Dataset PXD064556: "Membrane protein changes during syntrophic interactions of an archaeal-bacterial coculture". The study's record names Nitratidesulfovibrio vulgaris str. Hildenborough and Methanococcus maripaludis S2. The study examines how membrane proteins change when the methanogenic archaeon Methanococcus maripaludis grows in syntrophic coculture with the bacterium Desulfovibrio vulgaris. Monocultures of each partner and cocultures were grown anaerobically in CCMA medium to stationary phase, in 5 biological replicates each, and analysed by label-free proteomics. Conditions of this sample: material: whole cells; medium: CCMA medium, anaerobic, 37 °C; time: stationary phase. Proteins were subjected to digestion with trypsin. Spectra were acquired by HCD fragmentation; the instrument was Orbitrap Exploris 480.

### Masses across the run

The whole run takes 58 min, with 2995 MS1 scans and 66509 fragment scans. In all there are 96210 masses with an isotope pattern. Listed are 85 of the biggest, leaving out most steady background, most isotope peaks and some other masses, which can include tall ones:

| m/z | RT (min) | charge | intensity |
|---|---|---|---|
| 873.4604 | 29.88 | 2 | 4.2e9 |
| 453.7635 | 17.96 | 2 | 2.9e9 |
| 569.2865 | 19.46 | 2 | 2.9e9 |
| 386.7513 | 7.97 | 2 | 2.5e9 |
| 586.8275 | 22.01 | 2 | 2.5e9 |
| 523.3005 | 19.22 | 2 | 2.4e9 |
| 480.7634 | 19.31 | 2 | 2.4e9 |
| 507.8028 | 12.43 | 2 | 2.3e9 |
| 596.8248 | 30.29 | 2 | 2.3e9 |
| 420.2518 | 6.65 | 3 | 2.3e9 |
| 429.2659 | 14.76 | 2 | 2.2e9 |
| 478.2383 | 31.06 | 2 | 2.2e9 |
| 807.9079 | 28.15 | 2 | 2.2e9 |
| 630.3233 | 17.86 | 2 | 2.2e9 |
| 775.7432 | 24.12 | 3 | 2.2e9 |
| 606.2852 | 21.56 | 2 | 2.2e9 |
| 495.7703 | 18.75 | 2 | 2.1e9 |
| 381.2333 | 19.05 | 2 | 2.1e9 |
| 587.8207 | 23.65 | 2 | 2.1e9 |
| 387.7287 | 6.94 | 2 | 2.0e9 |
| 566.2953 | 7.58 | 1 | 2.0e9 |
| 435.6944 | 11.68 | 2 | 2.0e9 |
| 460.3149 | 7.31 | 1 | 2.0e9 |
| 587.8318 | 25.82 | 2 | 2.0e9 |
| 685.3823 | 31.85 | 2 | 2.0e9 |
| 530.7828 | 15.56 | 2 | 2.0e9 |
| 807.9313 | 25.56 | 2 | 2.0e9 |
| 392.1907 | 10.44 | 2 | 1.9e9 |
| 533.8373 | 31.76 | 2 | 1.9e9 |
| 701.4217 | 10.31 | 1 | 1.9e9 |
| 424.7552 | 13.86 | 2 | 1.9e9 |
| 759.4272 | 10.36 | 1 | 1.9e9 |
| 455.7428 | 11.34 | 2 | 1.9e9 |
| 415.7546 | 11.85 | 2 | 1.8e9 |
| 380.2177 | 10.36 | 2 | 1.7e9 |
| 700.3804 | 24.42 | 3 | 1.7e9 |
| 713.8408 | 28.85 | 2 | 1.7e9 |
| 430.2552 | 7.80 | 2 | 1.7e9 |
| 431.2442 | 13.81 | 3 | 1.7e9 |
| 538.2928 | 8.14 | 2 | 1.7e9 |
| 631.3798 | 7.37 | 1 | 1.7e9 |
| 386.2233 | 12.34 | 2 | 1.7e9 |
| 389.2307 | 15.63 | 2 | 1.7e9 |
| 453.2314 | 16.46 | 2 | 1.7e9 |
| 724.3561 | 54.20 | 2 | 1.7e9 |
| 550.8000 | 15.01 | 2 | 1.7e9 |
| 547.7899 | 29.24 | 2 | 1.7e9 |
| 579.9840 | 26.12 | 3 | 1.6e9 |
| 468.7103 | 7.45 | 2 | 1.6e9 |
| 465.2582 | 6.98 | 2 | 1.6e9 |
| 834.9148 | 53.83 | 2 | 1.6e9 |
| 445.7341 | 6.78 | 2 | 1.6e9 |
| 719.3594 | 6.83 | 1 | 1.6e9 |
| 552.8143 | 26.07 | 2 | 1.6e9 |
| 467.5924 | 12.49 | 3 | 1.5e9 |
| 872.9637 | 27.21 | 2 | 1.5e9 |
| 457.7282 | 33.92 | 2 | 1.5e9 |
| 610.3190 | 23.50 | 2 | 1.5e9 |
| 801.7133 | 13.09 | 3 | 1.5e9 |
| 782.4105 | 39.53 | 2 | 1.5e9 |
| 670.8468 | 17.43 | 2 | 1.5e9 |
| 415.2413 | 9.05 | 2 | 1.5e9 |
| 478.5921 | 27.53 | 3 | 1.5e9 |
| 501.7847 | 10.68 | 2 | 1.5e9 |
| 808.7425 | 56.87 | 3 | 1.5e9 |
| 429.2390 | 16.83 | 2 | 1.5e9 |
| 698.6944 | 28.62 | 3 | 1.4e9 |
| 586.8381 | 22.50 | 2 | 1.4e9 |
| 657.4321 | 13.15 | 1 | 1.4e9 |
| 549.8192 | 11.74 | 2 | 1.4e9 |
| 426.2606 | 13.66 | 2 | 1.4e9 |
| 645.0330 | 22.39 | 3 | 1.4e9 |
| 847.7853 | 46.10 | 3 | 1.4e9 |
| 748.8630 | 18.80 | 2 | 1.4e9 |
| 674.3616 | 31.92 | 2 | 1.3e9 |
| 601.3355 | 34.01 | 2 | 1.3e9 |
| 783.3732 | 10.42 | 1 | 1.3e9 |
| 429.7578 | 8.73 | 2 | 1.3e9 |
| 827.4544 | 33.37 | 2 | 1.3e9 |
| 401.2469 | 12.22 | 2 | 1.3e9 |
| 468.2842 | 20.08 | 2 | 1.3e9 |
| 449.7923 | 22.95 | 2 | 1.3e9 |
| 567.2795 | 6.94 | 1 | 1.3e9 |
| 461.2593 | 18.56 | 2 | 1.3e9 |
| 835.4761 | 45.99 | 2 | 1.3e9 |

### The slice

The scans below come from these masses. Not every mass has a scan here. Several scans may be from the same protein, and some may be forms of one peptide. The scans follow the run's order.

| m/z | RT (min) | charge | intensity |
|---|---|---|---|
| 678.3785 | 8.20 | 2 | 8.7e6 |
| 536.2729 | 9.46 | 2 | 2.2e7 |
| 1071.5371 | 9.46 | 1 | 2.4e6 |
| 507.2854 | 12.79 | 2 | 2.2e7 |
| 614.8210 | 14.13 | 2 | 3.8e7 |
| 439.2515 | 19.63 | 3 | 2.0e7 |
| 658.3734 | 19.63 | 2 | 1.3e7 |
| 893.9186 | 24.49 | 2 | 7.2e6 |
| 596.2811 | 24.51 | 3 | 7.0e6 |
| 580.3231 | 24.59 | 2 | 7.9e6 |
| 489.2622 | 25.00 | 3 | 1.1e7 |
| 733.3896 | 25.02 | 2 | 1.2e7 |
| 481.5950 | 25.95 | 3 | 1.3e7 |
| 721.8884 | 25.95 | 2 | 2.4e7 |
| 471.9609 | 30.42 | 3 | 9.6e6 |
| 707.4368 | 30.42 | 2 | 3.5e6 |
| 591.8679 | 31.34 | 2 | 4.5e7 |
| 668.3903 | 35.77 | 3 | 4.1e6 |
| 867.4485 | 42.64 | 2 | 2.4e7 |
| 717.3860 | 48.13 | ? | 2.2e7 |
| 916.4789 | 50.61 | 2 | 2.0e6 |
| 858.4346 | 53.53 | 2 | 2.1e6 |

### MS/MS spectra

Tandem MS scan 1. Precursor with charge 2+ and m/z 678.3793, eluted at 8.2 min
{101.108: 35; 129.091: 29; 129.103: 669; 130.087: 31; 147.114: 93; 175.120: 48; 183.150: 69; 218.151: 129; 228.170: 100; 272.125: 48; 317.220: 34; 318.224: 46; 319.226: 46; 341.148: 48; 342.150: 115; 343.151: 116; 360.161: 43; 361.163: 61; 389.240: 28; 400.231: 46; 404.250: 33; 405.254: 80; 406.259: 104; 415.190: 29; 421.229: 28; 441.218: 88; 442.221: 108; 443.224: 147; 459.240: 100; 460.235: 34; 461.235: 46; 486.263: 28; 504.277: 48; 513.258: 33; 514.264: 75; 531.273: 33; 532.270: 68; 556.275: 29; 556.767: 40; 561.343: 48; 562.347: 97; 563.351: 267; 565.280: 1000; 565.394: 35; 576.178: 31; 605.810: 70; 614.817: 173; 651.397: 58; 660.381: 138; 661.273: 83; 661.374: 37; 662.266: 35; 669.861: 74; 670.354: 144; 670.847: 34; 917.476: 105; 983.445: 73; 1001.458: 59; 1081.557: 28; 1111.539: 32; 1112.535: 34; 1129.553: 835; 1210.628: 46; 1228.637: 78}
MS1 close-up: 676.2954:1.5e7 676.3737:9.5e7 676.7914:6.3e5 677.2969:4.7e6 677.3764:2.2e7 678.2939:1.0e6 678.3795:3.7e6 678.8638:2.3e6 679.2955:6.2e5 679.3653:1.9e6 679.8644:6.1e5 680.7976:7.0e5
Ions assigned: no assignments
Plausible peptides: unassigned

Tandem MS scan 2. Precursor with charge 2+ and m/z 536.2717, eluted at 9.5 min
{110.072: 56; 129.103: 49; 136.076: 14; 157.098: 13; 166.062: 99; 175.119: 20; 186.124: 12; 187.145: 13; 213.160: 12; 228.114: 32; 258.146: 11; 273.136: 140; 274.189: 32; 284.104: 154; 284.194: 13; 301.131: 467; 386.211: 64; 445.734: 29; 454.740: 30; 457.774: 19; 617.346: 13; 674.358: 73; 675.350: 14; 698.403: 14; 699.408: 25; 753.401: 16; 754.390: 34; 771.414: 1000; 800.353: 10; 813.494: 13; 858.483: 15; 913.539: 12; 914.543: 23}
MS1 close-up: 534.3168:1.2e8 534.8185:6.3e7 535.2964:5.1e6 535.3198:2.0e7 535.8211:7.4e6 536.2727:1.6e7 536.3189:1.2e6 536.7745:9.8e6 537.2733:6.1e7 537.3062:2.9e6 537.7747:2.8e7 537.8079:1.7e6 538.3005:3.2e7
Ions assigned: 175.119 [y1], 674.358 [y7], 771.414 [y8], 386.211 [y8(2+)], 454.740 [y9(2+)], 301.131 [b2], 753.401 [y8-H2O], 754.390 [y8-NH3], 445.734 [y9-H2O(2+)], 273.136 [a2], 258.146 [internal GSL], 110.072 [imm(H)], 136.076 [imm(Y)]
Plausible peptides:
- YHPGGSLGQR | firm, 99%
Protein: Carbohydrate isomerase, KpsF/GutQ family (DVU_0160, Q72FQ3, Nitratidesulfovibrio vulgaris)

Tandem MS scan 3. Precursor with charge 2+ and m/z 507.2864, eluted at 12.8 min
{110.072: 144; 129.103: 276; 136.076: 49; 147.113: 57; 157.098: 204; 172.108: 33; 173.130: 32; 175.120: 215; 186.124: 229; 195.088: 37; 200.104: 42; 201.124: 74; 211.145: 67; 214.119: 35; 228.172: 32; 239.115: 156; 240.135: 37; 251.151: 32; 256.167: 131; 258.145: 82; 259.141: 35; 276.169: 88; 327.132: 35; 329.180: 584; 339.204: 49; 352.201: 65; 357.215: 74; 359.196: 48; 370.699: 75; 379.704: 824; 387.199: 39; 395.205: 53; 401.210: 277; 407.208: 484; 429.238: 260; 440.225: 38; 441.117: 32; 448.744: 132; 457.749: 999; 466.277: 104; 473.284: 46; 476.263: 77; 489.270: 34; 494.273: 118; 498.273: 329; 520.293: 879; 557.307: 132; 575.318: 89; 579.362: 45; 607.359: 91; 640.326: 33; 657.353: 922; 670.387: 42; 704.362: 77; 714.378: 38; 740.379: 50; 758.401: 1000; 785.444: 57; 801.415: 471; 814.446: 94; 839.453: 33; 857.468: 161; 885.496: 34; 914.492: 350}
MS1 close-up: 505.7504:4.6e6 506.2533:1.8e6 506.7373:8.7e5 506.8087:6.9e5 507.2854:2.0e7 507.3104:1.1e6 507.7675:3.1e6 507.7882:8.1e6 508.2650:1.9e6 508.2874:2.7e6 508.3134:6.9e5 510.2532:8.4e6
Ions assigned: 175.120 [y1], 276.169 [y2], 407.208 [y3], 520.293 [y4], 657.353 [y5], 329.180 [y5(2+)], 758.401 [y6], 379.704 [y6(2+)], 857.468 [y7], 429.238 [y7(2+)], 914.492 [y8], 457.749 [y8(2+)], 157.098 [b2], 256.167 [b3], 357.215 [b4], 494.273 [b5], 607.359 [b6], 839.453 [b8], 259.141 [y2-NH3], 640.326 [y5-NH3], 370.699 [y6-H2O(2+)], 448.744 [y8-H2O(2+)], 339.204 [b4-H2O], 476.263 [b5-H2O], 129.103 [a2], 228.172 [a3], 466.277 [a5], 579.362 [a6], 498.273 [precursor-H2O(2+)], 173.130 [internal VT-CO], 201.124 [internal VT], 239.115 [internal TH], 240.135 [internal GVT-H2O], 251.151 [internal HI], 258.145 [internal GVT], 352.201 [internal THI], 395.205 [internal GVTH], 110.072 [imm(H)]
Plausible peptides:
- VGVTHIMTR | firm, 99%
Protein: Carbohydrate isomerase, KpsF/GutQ family (DVU_0160, Q72FQ3, Nitratidesulfovibrio vulgaris)

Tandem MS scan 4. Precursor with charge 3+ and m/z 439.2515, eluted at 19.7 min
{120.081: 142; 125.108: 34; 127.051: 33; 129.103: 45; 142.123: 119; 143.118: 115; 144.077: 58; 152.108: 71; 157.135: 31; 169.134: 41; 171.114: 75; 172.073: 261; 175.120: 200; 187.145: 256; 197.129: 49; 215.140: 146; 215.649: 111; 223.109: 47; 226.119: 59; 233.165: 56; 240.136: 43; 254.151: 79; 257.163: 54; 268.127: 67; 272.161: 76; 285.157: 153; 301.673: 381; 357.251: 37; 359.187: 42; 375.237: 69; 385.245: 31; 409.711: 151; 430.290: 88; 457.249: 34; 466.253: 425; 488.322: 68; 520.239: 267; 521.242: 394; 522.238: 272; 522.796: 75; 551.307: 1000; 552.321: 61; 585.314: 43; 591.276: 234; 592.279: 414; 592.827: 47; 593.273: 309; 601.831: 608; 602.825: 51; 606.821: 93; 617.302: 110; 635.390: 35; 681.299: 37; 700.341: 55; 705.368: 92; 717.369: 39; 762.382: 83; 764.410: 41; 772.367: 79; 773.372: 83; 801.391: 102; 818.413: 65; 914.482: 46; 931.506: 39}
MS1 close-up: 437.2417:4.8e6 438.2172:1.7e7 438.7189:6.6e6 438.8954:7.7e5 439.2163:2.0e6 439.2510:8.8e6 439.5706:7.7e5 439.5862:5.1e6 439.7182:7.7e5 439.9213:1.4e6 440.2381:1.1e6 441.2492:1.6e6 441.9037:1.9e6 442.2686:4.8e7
Ions assigned: 175.120 [y1], 430.290 [y3], 215.649 [y3(2+)], 301.673 [y5(2+)], 717.369 [y6], 359.187 [y6(2+)], 818.413 [y7], 409.711 [y7(2+)], 931.506 [y8], 466.253 [y8(2+)], 522.796 [y9(2+)], 551.307 [y10(2+)], 601.831 [y11(2+)], 215.140 [b2], 272.161 [b3], 385.245 [b4], 585.314 [y5-NH3], 700.341 [y6-NH3], 801.391 [y7-NH3], 457.249 [y8-H2O(2+)], 592.827 [y11-H2O(2+)], 197.129 [b2-H2O], 254.151 [b3-H2O], 187.145 [a2], 357.251 [a4], 143.118 [internal GI-CO], 171.114 [internal GI]
Plausible peptides:
- LTGILTDGDVRR | firm, 99%
Protein: Carbohydrate isomerase, KpsF/GutQ family (DVU_0160, Q72FQ3, Nitratidesulfovibrio vulgaris)
Probable co-eluting peptide: AHGSAQEFLISR/3 at m/z 439.23, with 375.237 [y3], 488.322 [y4], 635.390 [y5], 681.299 [b7]

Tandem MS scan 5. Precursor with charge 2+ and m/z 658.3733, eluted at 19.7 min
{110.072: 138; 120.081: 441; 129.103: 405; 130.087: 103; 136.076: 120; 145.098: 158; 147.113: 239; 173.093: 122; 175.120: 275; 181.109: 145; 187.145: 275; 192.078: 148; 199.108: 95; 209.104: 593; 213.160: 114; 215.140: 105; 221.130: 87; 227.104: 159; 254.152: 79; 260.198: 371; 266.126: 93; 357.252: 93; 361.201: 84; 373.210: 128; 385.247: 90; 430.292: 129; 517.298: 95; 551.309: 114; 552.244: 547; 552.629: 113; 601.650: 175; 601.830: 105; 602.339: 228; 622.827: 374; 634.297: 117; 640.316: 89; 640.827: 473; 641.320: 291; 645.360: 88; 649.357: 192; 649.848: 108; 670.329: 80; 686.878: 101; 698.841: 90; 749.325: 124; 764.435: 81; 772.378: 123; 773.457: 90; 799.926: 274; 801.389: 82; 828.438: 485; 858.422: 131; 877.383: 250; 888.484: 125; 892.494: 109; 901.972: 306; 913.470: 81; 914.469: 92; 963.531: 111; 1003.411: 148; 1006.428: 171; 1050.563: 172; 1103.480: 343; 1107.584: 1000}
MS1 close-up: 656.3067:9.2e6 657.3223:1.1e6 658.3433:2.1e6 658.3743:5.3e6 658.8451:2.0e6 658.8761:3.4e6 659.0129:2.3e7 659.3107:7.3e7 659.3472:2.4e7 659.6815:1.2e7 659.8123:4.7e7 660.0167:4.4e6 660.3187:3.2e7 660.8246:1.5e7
Same neutral mass as scan 4, in a different charge state and at about the same time. Shared peaks include scan 4's b2, b4, y1, y3, y10(2+) and y11(2+).
Ions assigned: 175.120 [y1], 430.292 [y3], 602.339 [y5], 551.309 [y10(2+)], 601.830 [y11(2+)], 215.140 [b2], 385.247 [b4], 801.389 [y7-NH3], 914.469 [y8-NH3], 254.152 [b3-H2O], 187.145 [a2], 357.252 [a4]
Plausible peptides:
- LTGILTDGDVRR | firm, 99%
Protein: Carbohydrate isomerase, KpsF/GutQ family (DVU_0160, Q72FQ3, Nitratidesulfovibrio vulgaris)
Probable co-eluting peptide: AHGSAQEFLISR/2 at m/z 658.34, with 209.104 [b2], 266.126 [b3], 764.435 [y6], 892.494 [y7], 963.531 [y8], 1050.563 [y9], 1107.584 [y10]

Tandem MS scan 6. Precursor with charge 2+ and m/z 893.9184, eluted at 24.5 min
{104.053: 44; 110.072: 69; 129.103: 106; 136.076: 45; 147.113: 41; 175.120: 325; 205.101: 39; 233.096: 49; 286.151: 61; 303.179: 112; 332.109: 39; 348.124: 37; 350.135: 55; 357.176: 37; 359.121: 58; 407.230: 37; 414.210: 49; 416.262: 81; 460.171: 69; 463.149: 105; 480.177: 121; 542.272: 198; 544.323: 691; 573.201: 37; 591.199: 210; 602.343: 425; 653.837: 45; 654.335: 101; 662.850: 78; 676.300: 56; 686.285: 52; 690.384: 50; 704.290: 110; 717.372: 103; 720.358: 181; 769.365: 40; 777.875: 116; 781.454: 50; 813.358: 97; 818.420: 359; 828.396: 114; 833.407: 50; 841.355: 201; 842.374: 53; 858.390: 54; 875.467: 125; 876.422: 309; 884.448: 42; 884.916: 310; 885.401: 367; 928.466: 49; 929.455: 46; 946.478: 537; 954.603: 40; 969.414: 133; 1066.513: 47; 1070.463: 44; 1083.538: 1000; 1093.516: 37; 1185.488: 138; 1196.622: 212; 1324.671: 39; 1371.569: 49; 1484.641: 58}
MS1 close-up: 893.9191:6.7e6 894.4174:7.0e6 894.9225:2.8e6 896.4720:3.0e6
Ions assigned: 175.120 [y1], 303.179 [y2], 416.262 [y3], 602.343 [y4], 717.372 [y5], 818.420 [y6], 946.478 [y7], 1083.538 [y8], 542.272 [y8(2+)], 1196.622 [y9], 1324.671 [y10], 662.850 [y10(2+)], 720.358 [y11(2+)], 777.875 [y12(2+)], 828.396 [y13(2+)], 233.096 [b2], 348.124 [b3], 463.149 [b4], 704.290 [b6], 841.355 [b7], 969.414 [b8], 1070.463 [b9], 1185.488 [b10], 1371.569 [b11], 686.285 [b11(2+)], 1484.641 [b12], 286.151 [y2-NH3], 928.466 [y7-H2O], 929.455 [y7-NH3], 1066.513 [y8-NH3], 653.837 [y10-H2O(2+)], 654.335 [y10-NH3(2+)], 769.365 [y12-NH3(2+)], 573.201 [b5-H2O], 205.101 [a2], 676.300 [a6], 813.358 [a7], 884.916 [precursor-H2O(2+)], 885.401 [precursor-NH3(2+)], 332.109 [internal TDD], 357.176 [internal DQI], 359.121 [internal DDQ], 460.171 [internal TDDQ], 104.053 [imm(M)], 110.072 [imm(H)]
Plausible peptides:
- MTDDQIHQTDWLQR | firm, 99%
Protein: Carbohydrate isomerase, KpsF/GutQ family (DVU_0160, Q72FQ3, Nitratidesulfovibrio vulgaris)

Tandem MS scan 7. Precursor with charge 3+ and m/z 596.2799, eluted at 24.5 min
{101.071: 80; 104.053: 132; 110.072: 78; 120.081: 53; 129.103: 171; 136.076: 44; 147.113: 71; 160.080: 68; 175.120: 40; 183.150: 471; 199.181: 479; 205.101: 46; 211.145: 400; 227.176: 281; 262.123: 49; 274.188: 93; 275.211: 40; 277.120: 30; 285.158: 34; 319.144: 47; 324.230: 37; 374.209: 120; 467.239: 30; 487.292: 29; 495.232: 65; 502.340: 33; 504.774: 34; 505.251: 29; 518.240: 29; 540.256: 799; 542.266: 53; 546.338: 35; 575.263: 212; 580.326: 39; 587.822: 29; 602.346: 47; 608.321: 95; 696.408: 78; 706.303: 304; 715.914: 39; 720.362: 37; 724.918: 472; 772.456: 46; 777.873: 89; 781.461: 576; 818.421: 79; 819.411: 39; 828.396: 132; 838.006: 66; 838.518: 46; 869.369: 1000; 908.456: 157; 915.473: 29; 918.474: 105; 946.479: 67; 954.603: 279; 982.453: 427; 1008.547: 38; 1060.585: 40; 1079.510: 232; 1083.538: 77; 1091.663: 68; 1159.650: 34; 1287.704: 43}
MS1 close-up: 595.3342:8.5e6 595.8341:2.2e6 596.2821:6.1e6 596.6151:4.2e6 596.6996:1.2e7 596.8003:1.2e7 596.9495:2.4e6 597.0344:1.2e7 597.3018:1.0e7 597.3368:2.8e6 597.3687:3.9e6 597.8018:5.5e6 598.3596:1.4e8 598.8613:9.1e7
The same neutral mass as scan 6, at another charge and at about the same time. Recurring here: scan 6's y1, y4, y6, y7, y8, y11(2+), y12(2+) and y13(2+).
Ions assigned: 175.120 [y1], 602.346 [y4], 818.421 [y6], 946.479 [y7], 1083.538 [y8], 720.362 [y11(2+)], 777.873 [y12(2+)], 828.396 [y13(2+)], 205.101 [a2], 101.071 [imm(Q)], 104.053 [imm(M)], 110.072 [imm(H)]
Plausible peptides:
- MTDDQIHQTDWLQR | good, 90%
Protein: Carbohydrate isomerase, KpsF/GutQ family (DVU_0160, Q72FQ3, Nitratidesulfovibrio vulgaris)

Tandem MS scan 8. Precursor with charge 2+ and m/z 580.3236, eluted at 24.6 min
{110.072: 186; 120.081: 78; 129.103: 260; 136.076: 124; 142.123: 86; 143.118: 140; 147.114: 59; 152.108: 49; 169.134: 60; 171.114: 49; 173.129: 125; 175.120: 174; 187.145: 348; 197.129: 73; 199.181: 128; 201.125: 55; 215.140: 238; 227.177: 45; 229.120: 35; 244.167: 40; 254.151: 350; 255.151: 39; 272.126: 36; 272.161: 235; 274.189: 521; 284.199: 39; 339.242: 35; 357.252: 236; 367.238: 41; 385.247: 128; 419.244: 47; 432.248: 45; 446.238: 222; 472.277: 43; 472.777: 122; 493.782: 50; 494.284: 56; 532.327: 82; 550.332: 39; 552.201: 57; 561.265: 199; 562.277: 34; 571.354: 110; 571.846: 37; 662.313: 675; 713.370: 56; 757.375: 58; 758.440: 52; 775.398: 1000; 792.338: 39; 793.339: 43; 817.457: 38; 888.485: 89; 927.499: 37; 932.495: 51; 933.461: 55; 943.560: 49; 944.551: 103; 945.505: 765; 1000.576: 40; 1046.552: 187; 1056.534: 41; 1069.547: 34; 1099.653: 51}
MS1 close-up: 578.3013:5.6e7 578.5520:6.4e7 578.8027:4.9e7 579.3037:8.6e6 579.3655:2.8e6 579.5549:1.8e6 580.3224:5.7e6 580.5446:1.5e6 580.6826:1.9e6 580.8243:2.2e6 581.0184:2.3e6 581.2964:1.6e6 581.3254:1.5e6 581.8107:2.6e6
Relative to scan 5, the neutral mass is about 156.10 Da lighter. The peaks in common include that scan's b2, b4 and y1. Shifted by that mass: scan 5's y3 to 274.189 (y2 here), y5 to 446.238 (y4 here).
Ions assigned: 175.120 [y1], 274.189 [y2], 446.238 [y4], 561.265 [y5], 662.313 [y6], 775.398 [y7], 888.485 [y8], 945.505 [y9], 1046.552 [y10], 215.140 [b2], 272.161 [b3], 385.247 [b4], 927.499 [y9-H2O], 197.129 [b2-H2O], 254.151 [b3-H2O], 367.238 [b4-H2O], 187.145 [a2], 244.167 [a3], 357.252 [a4], 143.118 [internal GI-CO], 171.114 [internal GI], 199.181 [internal IL-CO], 227.177 [internal IL], 284.199 [internal GIL]
Plausible peptides:
- LTGILTDGDVR | firm, 99%
Protein: Carbohydrate isomerase, KpsF/GutQ family (DVU_0160, Q72FQ3, Nitratidesulfovibrio vulgaris)
Probable co-eluting peptide: VDGVYDKDPMKHDDAVLFPR/4 at m/z 580.04, with 272.126 [b3], 419.244 [y3], 532.327 [y4], 817.457 [y7], 1069.547 [y9]

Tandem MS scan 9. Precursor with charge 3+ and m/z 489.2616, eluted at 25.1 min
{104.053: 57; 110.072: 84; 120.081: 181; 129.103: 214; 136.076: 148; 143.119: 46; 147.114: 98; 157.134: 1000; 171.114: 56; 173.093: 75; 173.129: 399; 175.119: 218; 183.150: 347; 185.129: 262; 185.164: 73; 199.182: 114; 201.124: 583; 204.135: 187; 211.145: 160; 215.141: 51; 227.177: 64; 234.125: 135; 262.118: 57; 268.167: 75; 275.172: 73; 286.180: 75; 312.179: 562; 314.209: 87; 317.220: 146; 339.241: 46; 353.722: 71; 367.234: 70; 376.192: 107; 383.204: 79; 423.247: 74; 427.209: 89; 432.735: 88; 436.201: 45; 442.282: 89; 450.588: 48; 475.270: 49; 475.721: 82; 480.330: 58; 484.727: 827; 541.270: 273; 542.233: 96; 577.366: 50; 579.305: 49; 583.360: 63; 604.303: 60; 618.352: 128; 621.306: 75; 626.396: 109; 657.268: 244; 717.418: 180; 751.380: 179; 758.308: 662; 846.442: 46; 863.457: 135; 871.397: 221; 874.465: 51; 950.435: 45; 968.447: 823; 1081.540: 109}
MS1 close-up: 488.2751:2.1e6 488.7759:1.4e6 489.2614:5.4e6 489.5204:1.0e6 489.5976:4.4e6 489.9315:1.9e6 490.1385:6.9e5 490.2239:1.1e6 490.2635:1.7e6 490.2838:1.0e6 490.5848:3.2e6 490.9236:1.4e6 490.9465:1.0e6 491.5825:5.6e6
Ions assigned: 175.119 [y1], 312.179 [y2], 427.209 [y3], 542.233 [y4], 657.268 [y5], 758.308 [y6], 871.397 [y7], 436.201 [y7(2+)], 968.447 [y8], 484.727 [y8(2+)], 1081.540 [y9], 541.270 [y9(2+)], 185.129 [b2], 286.180 [b3], 950.435 [y8-H2O], 475.721 [y8-H2O(2+)], 268.167 [b3-H2O], 367.234 [b4-H2O], 577.366 [b6-H2O], 157.134 [a2], 173.129 [internal TV-CO], 183.150 [internal LP-CO], 201.124 [internal TV], 211.145 [internal LP], 215.141 [internal IT], 314.209 [internal ITV], 110.072 [imm(H)]
Plausible peptides:
- AITVLPITDDDHR | firm, 99%
Protein: Carbohydrate isomerase, KpsF/GutQ family (DVU_0160, Q72FQ3, Nitratidesulfovibrio vulgaris)

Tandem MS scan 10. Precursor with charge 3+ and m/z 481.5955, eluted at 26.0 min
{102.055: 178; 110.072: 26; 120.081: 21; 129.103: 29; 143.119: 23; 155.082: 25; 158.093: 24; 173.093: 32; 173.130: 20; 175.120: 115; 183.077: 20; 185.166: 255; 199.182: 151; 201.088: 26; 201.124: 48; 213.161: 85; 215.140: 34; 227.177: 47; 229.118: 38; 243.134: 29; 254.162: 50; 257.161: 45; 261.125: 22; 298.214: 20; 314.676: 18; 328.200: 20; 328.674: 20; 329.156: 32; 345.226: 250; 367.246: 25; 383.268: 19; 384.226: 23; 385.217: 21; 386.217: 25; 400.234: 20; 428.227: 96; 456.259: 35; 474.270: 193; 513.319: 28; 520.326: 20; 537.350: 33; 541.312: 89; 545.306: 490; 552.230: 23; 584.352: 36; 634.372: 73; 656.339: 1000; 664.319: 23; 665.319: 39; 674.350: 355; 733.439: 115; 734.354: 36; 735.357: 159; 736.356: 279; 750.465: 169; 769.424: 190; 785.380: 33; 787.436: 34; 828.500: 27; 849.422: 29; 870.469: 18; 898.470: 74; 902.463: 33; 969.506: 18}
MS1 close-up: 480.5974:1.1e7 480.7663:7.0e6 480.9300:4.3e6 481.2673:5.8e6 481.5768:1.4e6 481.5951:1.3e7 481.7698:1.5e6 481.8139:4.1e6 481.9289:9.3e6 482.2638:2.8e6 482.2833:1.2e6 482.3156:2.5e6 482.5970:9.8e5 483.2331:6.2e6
Ions assigned: 175.120 [y1], 345.226 [y3], 474.270 [y4], 545.306 [y5], 674.350 [y6], 787.436 [y7], 902.463 [y8], 329.156 [b3], 428.227 [b4], 541.312 [b5], 656.339 [b6], 328.674 [b6(2+)], 769.424 [b7], 385.217 [b7(2+)], 898.470 [b8], 969.506 [b9], 158.093 [y1-NH3], 328.200 [y3-NH3], 456.259 [y4-H2O], 400.234 [a4], 513.319 [a5], 870.469 [a8], 173.093 [internal EA-CO], 183.077 [internal EA-H2O], 185.166 [internal VL-CO], 201.088 [internal EA], 201.124 [internal LD-CO], 213.161 [internal VL], 215.140 [internal IE-CO], 229.118 [internal LD], 243.134 [internal IE], 102.055 [imm(E)]
Plausible peptides:
- GRDVLDIEAEGIR | firm, 99%
Protein: Carbohydrate isomerase, KpsF/GutQ family (DVU_0160, Q72FQ3, Nitratidesulfovibrio vulgaris)

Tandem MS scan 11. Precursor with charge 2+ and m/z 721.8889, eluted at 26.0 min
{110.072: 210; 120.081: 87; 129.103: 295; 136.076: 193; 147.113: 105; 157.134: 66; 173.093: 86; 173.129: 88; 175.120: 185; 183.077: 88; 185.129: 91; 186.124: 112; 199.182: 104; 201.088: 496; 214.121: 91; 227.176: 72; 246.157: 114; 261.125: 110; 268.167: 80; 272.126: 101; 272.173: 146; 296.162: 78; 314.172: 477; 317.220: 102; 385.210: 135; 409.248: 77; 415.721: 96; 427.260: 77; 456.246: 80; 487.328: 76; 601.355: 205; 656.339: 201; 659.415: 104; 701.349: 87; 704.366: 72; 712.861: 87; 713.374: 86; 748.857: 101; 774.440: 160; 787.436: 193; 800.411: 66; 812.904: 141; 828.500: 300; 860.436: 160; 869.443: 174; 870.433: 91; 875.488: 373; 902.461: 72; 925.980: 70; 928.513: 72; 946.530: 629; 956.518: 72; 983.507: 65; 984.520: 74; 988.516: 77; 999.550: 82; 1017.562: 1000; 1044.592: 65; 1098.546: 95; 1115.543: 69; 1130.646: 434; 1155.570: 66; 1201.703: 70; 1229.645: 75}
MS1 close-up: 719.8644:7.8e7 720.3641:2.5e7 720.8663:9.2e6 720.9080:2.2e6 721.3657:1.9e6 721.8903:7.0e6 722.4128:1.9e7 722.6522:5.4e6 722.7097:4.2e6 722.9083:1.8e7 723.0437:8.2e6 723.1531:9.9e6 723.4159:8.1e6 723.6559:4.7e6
Same neutral mass as scan 10, at another charge and at about the same time. The peaks in common include scan 10's b6, y1, y7 and y8.
Ions assigned: 175.120 [y1], 787.436 [y7], 902.461 [y8], 1229.645 [y11], 656.339 [b6], 1098.546 [b10], 1155.570 [b11], 713.374 [precursor-NH3(2+)]
Plausible peptides:
- GRDVLDIEAEGIR | good, 90%
Protein: Carbohydrate isomerase, KpsF/GutQ family (DVU_0160, Q72FQ3, Nitratidesulfovibrio vulgaris)
Probable co-eluting peptide: EAIIAATDTAGIVAK/2 at m/z 722.41, with 147.113 [y1], 201.088 [b2], 314.172 [b3], 317.220 [y3], 427.260 [b4], 487.328 [y5], 659.415 [y7], 774.440 [y8], 875.488 [y9], 946.530 [y10], 1017.562 [y11], 1130.646 [y12]

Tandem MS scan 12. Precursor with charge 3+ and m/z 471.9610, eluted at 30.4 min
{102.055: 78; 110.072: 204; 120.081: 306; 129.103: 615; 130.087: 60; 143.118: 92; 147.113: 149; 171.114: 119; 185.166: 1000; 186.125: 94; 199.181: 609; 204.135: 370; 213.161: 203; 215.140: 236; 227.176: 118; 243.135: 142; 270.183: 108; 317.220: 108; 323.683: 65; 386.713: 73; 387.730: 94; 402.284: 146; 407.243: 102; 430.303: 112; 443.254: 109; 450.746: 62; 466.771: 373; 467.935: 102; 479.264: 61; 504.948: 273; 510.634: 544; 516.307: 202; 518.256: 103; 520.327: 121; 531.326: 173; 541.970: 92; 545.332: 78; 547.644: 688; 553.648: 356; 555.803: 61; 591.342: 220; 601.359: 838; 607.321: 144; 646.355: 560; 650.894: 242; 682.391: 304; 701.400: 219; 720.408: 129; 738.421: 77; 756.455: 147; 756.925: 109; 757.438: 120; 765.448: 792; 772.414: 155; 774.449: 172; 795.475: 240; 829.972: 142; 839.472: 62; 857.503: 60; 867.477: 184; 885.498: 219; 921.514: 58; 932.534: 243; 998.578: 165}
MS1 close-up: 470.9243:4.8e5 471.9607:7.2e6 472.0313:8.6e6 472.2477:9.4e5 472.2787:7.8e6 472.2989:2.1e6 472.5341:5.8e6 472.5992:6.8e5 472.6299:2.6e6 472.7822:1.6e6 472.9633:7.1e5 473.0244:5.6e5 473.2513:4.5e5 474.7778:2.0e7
Ions assigned: 147.113 [y1], 204.135 [y2], 317.220 [y3], 430.303 [y4], 545.332 [y5], 682.391 [y6], 795.475 [y7], 932.534 [y8], 466.771 [y8(2+)], 516.307 [y9(2+)], 601.359 [y11(2+)], 650.894 [y12(2+)], 213.161 [b2], 270.183 [b3], 129.103 [y1-H2O], 130.087 [y1-NH3], 186.125 [y2-H2O], 185.166 [a2], 407.243 [internal GLVH], 479.264 [internal LHDL], 110.072 [imm(H)]
Plausible peptides:
- LVGLVHLHDLLGK | firm, 99%
Protein: Carbohydrate isomerase, KpsF/GutQ family (DVU_0160, Q72FQ3, Nitratidesulfovibrio vulgaris)
Probable co-eluting peptide: LIEPLRELFKDEVRK/4 at m/z 472.03, with 227.176 [b2], 402.284 [y3], 531.326 [y4], 646.355 [y5], 774.449 [y6], 921.514 [y7]

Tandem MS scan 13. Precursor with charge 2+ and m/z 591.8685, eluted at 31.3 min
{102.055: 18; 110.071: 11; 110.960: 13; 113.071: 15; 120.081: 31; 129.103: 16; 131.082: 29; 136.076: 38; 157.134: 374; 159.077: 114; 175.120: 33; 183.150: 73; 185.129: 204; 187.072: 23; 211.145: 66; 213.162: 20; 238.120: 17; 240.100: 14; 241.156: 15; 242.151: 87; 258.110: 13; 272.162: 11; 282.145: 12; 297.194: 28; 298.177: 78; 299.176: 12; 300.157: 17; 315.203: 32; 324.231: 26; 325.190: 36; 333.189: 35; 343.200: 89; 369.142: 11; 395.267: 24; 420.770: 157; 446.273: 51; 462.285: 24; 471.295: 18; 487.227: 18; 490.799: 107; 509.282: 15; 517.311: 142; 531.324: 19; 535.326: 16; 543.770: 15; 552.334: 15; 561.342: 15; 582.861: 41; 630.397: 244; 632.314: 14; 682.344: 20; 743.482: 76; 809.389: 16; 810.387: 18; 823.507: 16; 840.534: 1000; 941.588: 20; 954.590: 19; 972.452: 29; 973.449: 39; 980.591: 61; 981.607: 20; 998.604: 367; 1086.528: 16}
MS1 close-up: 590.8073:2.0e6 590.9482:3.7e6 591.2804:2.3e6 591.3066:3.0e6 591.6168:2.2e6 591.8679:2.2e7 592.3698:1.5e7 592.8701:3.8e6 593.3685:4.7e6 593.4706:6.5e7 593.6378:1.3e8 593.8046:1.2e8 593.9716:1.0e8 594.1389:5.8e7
Ions assigned: 175.120 [y1], 333.189 [y3], 446.273 [y4], 517.311 [y5], 630.397 [y6], 743.482 [y7], 840.534 [y8], 420.770 [y8(2+)], 941.588 [y9], 471.295 [y9(2+)], 998.604 [y10], 185.129 [b2], 242.151 [b3], 343.200 [b4], 823.507 [y8-NH3], 462.285 [y9-H2O(2+)], 980.591 [y10-H2O], 490.799 [y10-H2O(2+)], 325.190 [b4-H2O], 535.326 [b6-H2O], 157.134 [a2], 315.203 [a4], 582.861 [precursor-H2O(2+)], 131.082 [internal GT-CO], 159.077 [internal GT], 183.150 [internal PI-CO], 211.145 [internal PI], 272.162 [internal IGT], 324.231 [internal PII], 395.267 [internal PIIA]
Plausible peptides:
- AIGTPIIALTGR | firm, 99%
Protein: Carbohydrate isomerase, KpsF/GutQ family (DVU_0160, Q72FQ3, Nitratidesulfovibrio vulgaris)

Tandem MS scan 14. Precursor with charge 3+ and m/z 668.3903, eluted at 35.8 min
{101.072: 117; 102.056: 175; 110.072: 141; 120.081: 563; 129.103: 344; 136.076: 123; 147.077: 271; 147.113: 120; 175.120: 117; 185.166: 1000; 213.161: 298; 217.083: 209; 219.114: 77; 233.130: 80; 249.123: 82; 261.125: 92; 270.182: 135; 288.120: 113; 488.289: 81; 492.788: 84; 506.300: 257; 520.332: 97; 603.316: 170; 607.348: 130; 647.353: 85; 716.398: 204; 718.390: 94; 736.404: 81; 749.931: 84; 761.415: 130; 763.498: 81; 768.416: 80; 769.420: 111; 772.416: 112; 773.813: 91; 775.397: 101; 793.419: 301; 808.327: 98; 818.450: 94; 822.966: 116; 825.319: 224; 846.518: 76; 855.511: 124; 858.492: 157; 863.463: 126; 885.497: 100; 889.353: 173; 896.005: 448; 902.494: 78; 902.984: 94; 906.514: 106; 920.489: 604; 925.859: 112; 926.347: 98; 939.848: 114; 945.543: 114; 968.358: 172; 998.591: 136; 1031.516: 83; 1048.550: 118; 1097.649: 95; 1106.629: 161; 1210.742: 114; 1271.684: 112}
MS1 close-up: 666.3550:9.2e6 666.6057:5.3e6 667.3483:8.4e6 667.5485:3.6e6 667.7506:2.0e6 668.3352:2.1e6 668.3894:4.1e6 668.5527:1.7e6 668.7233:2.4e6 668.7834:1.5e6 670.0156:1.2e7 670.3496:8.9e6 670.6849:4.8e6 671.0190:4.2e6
Compared with scan 12, this peptide measures about 589.29 Da heavier. The peaks in common include scan 12's b2 and b3. Moved by the same mass, divided by the ion's charge: that scan's y1 to 736.404 (y8 here), y2 to 793.419 (y9 here), y3 to 906.514 (y10 here), y6 to 1271.684 (y13 here), y8(2+) to 761.415 (y15(2+) here).
Ions assigned: 147.077 [y2], 736.404 [y8], 793.419 [y9], 906.514 [y10], 1271.684 [y13], 761.415 [y15(2+)], 896.005 [y18(2+)], 945.543 [y19(2+)], 213.161 [b2], 270.182 [b3], 492.788 [b9(2+)], 1097.649 [b10], 1210.742 [b11], 855.511 [b17(2+)], 718.390 [y8-H2O], 858.492 [y17-H2O(2+)], 846.518 [b17-H2O(2+)], 185.166 [a2], 219.114 [internal FA], 249.123 [internal TF], 110.072 [imm(H)], 120.081 [imm(F)]
Plausible peptides:
- LVGLVHLHDLLGKGGVTFAG | firm, 99%
Protein: Carbohydrate isomerase, KpsF/GutQ family (DVU_0160, Q72FQ3, Nitratidesulfovibrio vulgaris)

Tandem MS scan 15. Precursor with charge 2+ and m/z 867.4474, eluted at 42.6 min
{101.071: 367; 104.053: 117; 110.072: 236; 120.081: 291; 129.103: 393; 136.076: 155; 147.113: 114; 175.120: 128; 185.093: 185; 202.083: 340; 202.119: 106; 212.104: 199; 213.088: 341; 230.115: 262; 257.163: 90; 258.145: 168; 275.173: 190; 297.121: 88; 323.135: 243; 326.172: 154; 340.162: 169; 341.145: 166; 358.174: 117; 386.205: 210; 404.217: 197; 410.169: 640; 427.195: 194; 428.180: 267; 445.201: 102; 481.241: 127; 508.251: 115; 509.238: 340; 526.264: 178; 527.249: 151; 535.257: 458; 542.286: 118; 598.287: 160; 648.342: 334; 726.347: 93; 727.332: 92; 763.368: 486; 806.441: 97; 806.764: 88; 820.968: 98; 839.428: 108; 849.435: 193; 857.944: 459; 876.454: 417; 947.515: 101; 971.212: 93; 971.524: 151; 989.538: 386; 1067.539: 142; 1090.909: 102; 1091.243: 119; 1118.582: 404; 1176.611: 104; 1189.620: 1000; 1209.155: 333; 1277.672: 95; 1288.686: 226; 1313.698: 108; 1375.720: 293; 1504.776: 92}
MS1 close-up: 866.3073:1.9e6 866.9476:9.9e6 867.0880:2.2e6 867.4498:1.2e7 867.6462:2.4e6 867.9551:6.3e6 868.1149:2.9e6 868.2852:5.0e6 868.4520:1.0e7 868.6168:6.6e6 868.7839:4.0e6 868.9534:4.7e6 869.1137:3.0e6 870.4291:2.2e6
Ions assigned: 147.113 [y1], 275.173 [y2], 404.217 [y3], 535.257 [y4], 648.342 [y5], 763.368 [y6], 876.454 [y7], 989.538 [y8], 1118.582 [y9], 1189.620 [y10], 1288.686 [y11], 1375.720 [y12], 230.115 [b2], 358.174 [b3], 129.103 [y1-H2O], 257.163 [y2-H2O], 258.145 [y2-NH3], 386.205 [y3-H2O], 971.524 [y8-H2O], 212.104 [b2-H2O], 213.088 [b2-NH3], 340.162 [b3-H2O], 341.145 [b3-NH3], 427.195 [b4-H2O], 428.180 [b4-NH3], 526.264 [b5-H2O], 527.249 [b5-NH3], 598.287 [b6-NH3], 726.347 [b7-H2O], 727.332 [b7-NH3], 839.428 [b8-H2O], 1067.539 [b10-H2O], 101.071 [a1], 202.119 [a2], 857.944 [precursor-H2O(2+)], 104.053 [imm(M)]
Plausible peptides:
- QTQSVAELIDIMEQK picked at isotope +1 | firm, 99%
Protein: Carbohydrate isomerase, KpsF/GutQ family (DVU_0160, Q72FQ3, Nitratidesulfovibrio vulgaris)

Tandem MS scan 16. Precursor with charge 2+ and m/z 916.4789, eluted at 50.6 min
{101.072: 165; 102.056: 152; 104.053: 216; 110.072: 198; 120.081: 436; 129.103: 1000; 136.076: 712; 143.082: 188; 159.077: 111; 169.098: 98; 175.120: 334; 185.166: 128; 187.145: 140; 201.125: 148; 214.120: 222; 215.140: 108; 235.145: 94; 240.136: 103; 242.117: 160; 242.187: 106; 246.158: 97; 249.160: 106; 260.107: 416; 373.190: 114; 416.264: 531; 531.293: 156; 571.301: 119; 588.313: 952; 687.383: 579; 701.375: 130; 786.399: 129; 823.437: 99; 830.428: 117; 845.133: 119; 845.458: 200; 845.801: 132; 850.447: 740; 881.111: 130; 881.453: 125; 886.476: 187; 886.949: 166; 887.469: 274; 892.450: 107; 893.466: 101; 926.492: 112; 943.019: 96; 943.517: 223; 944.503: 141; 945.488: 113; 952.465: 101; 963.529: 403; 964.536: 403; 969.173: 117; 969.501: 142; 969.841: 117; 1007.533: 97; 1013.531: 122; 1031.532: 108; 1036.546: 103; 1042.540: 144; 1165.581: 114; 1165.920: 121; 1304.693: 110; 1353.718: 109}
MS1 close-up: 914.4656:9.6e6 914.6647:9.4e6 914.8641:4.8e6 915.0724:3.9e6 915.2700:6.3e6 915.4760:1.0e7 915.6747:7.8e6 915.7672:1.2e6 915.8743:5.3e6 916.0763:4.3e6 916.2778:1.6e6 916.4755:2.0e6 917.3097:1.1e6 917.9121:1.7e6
Ions assigned: no assignments
Plausible peptides: none found
Several fragments fit a peptide of similar m/z: MQIKAEEISKIIEEQIQSYEQRVEMSETGTVLYVGDGIAR/5 at m/z 915.07, with 175.120 [y1], 246.158 [y2], 260.107 [b2], 373.190 [b3], 416.264 [y4], 588.313 [y6], 687.383 [y7], 850.447 [y8], 963.529 [y9]

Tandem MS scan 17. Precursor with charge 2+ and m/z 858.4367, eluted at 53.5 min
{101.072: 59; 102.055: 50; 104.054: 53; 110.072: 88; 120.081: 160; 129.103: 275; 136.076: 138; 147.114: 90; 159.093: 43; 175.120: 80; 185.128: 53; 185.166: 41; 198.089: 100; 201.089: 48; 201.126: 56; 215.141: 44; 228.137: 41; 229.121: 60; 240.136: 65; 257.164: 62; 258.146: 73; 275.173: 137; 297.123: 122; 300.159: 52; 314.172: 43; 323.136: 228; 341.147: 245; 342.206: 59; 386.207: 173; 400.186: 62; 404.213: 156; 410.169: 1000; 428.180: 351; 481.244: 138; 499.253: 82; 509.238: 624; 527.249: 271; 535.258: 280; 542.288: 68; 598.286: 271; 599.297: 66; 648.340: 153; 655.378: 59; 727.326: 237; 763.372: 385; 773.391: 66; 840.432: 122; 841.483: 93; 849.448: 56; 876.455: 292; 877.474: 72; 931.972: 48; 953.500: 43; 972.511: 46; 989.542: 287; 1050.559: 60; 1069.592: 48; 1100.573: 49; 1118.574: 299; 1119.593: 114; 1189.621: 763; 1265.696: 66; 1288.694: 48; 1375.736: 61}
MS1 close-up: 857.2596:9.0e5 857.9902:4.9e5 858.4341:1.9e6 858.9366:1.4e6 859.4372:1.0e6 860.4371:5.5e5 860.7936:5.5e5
Ions assigned: 147.114 [y1], 275.173 [y2], 404.213 [y3], 535.258 [y4], 648.340 [y5], 763.372 [y6], 876.455 [y7], 989.542 [y8], 1118.574 [y9], 1189.621 [y10], 1288.694 [y11], 1375.736 [y12], 341.147 [b3], 428.180 [b4], 527.249 [b5], 598.286 [b6], 727.326 [b7], 953.500 [b9], 129.103 [y1-H2O], 257.164 [y2-H2O], 258.146 [y2-NH3], 386.207 [y3-H2O], 972.511 [y8-NH3], 1100.573 [y9-H2O], 323.136 [b3-H2O], 410.169 [b4-H2O], 509.238 [b5-H2O], 400.186 [a4], 499.253 [a5], 201.089 [internal AE], 201.126 [internal ID-CO], 229.121 [internal ID], 300.159 [internal VAE], 314.172 [internal AEL], 342.206 [internal LID], 101.072 [imm(Q)], 102.055 [imm(E)], 104.054 [imm(M)]
Plausible peptides:
- (pyro)-QTQSVAELIDIMEQK | firm, 99%
Protein: Carbohydrate isomerase, KpsF/GutQ family (DVU_0160, Q72FQ3, Nitratidesulfovibrio vulgaris)

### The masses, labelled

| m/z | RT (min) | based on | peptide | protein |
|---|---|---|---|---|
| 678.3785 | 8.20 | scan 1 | unassigned | - |
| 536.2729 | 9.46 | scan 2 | YHPGGSLGQR | Carbohydrate isomerase, KpsF/GutQ family (Q72FQ3) |
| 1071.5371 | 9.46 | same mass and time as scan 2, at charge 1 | YHPGGSLGQR | Carbohydrate isomerase, KpsF/GutQ family (Q72FQ3) |
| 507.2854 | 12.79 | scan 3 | VGVTHIMTR | Carbohydrate isomerase, KpsF/GutQ family (Q72FQ3) |
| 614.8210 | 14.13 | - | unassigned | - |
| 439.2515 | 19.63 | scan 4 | LTGILTDGDVRR | Carbohydrate isomerase, KpsF/GutQ family (Q72FQ3) |
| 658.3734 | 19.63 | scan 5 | LTGILTDGDVRR | Carbohydrate isomerase, KpsF/GutQ family (Q72FQ3) |
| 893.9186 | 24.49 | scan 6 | MTDDQIHQTDWLQR | Carbohydrate isomerase, KpsF/GutQ family (Q72FQ3) |
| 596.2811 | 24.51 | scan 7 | MTDDQIHQTDWLQR | Carbohydrate isomerase, KpsF/GutQ family (Q72FQ3) |
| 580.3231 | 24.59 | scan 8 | LTGILTDGDVR | Carbohydrate isomerase, KpsF/GutQ family (Q72FQ3) |
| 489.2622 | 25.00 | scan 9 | AITVLPITDDDHR | Carbohydrate isomerase, KpsF/GutQ family (Q72FQ3) |
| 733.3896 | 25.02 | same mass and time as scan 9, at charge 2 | AITVLPITDDDHR | Carbohydrate isomerase, KpsF/GutQ family (Q72FQ3) |
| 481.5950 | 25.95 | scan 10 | GRDVLDIEAEGIR | Carbohydrate isomerase, KpsF/GutQ family (Q72FQ3) |
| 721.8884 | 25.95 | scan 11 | GRDVLDIEAEGIR | Carbohydrate isomerase, KpsF/GutQ family (Q72FQ3) |
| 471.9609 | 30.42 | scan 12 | LVGLVHLHDLLGK | Carbohydrate isomerase, KpsF/GutQ family (Q72FQ3) |
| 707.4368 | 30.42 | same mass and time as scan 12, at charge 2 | LVGLVHLHDLLGK | Carbohydrate isomerase, KpsF/GutQ family (Q72FQ3) |
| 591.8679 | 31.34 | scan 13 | AIGTPIIALTGR | Carbohydrate isomerase, KpsF/GutQ family (Q72FQ3) |
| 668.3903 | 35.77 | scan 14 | LVGLVHLHDLLGKGGVTFAG | Carbohydrate isomerase, KpsF/GutQ family (Q72FQ3) |
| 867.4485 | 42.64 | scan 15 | QTQSVAELIDIMEQK picked at isotope +1 | Carbohydrate isomerase, KpsF/GutQ family (Q72FQ3) |
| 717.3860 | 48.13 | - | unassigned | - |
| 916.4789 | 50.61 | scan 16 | unassigned | - |
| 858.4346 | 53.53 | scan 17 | (pyro)-QTQSVAELIDIMEQK | Carbohydrate isomerase, KpsF/GutQ family (Q72FQ3) |

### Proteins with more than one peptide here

- Scans 2, 3, 4, 5, 6, 7, 8, 9, 10, 11, 12, 13, 14, 15 and 17: 11 peptides of Carbohydrate isomerase, KpsF/GutQ family (DVU_0160, Q72FQ3, Nitratidesulfovibrio vulgaris). These scans cover residues 1-27, 120-131, 191-200, 247-258, 269-277 and 284-331 of its 331 residues.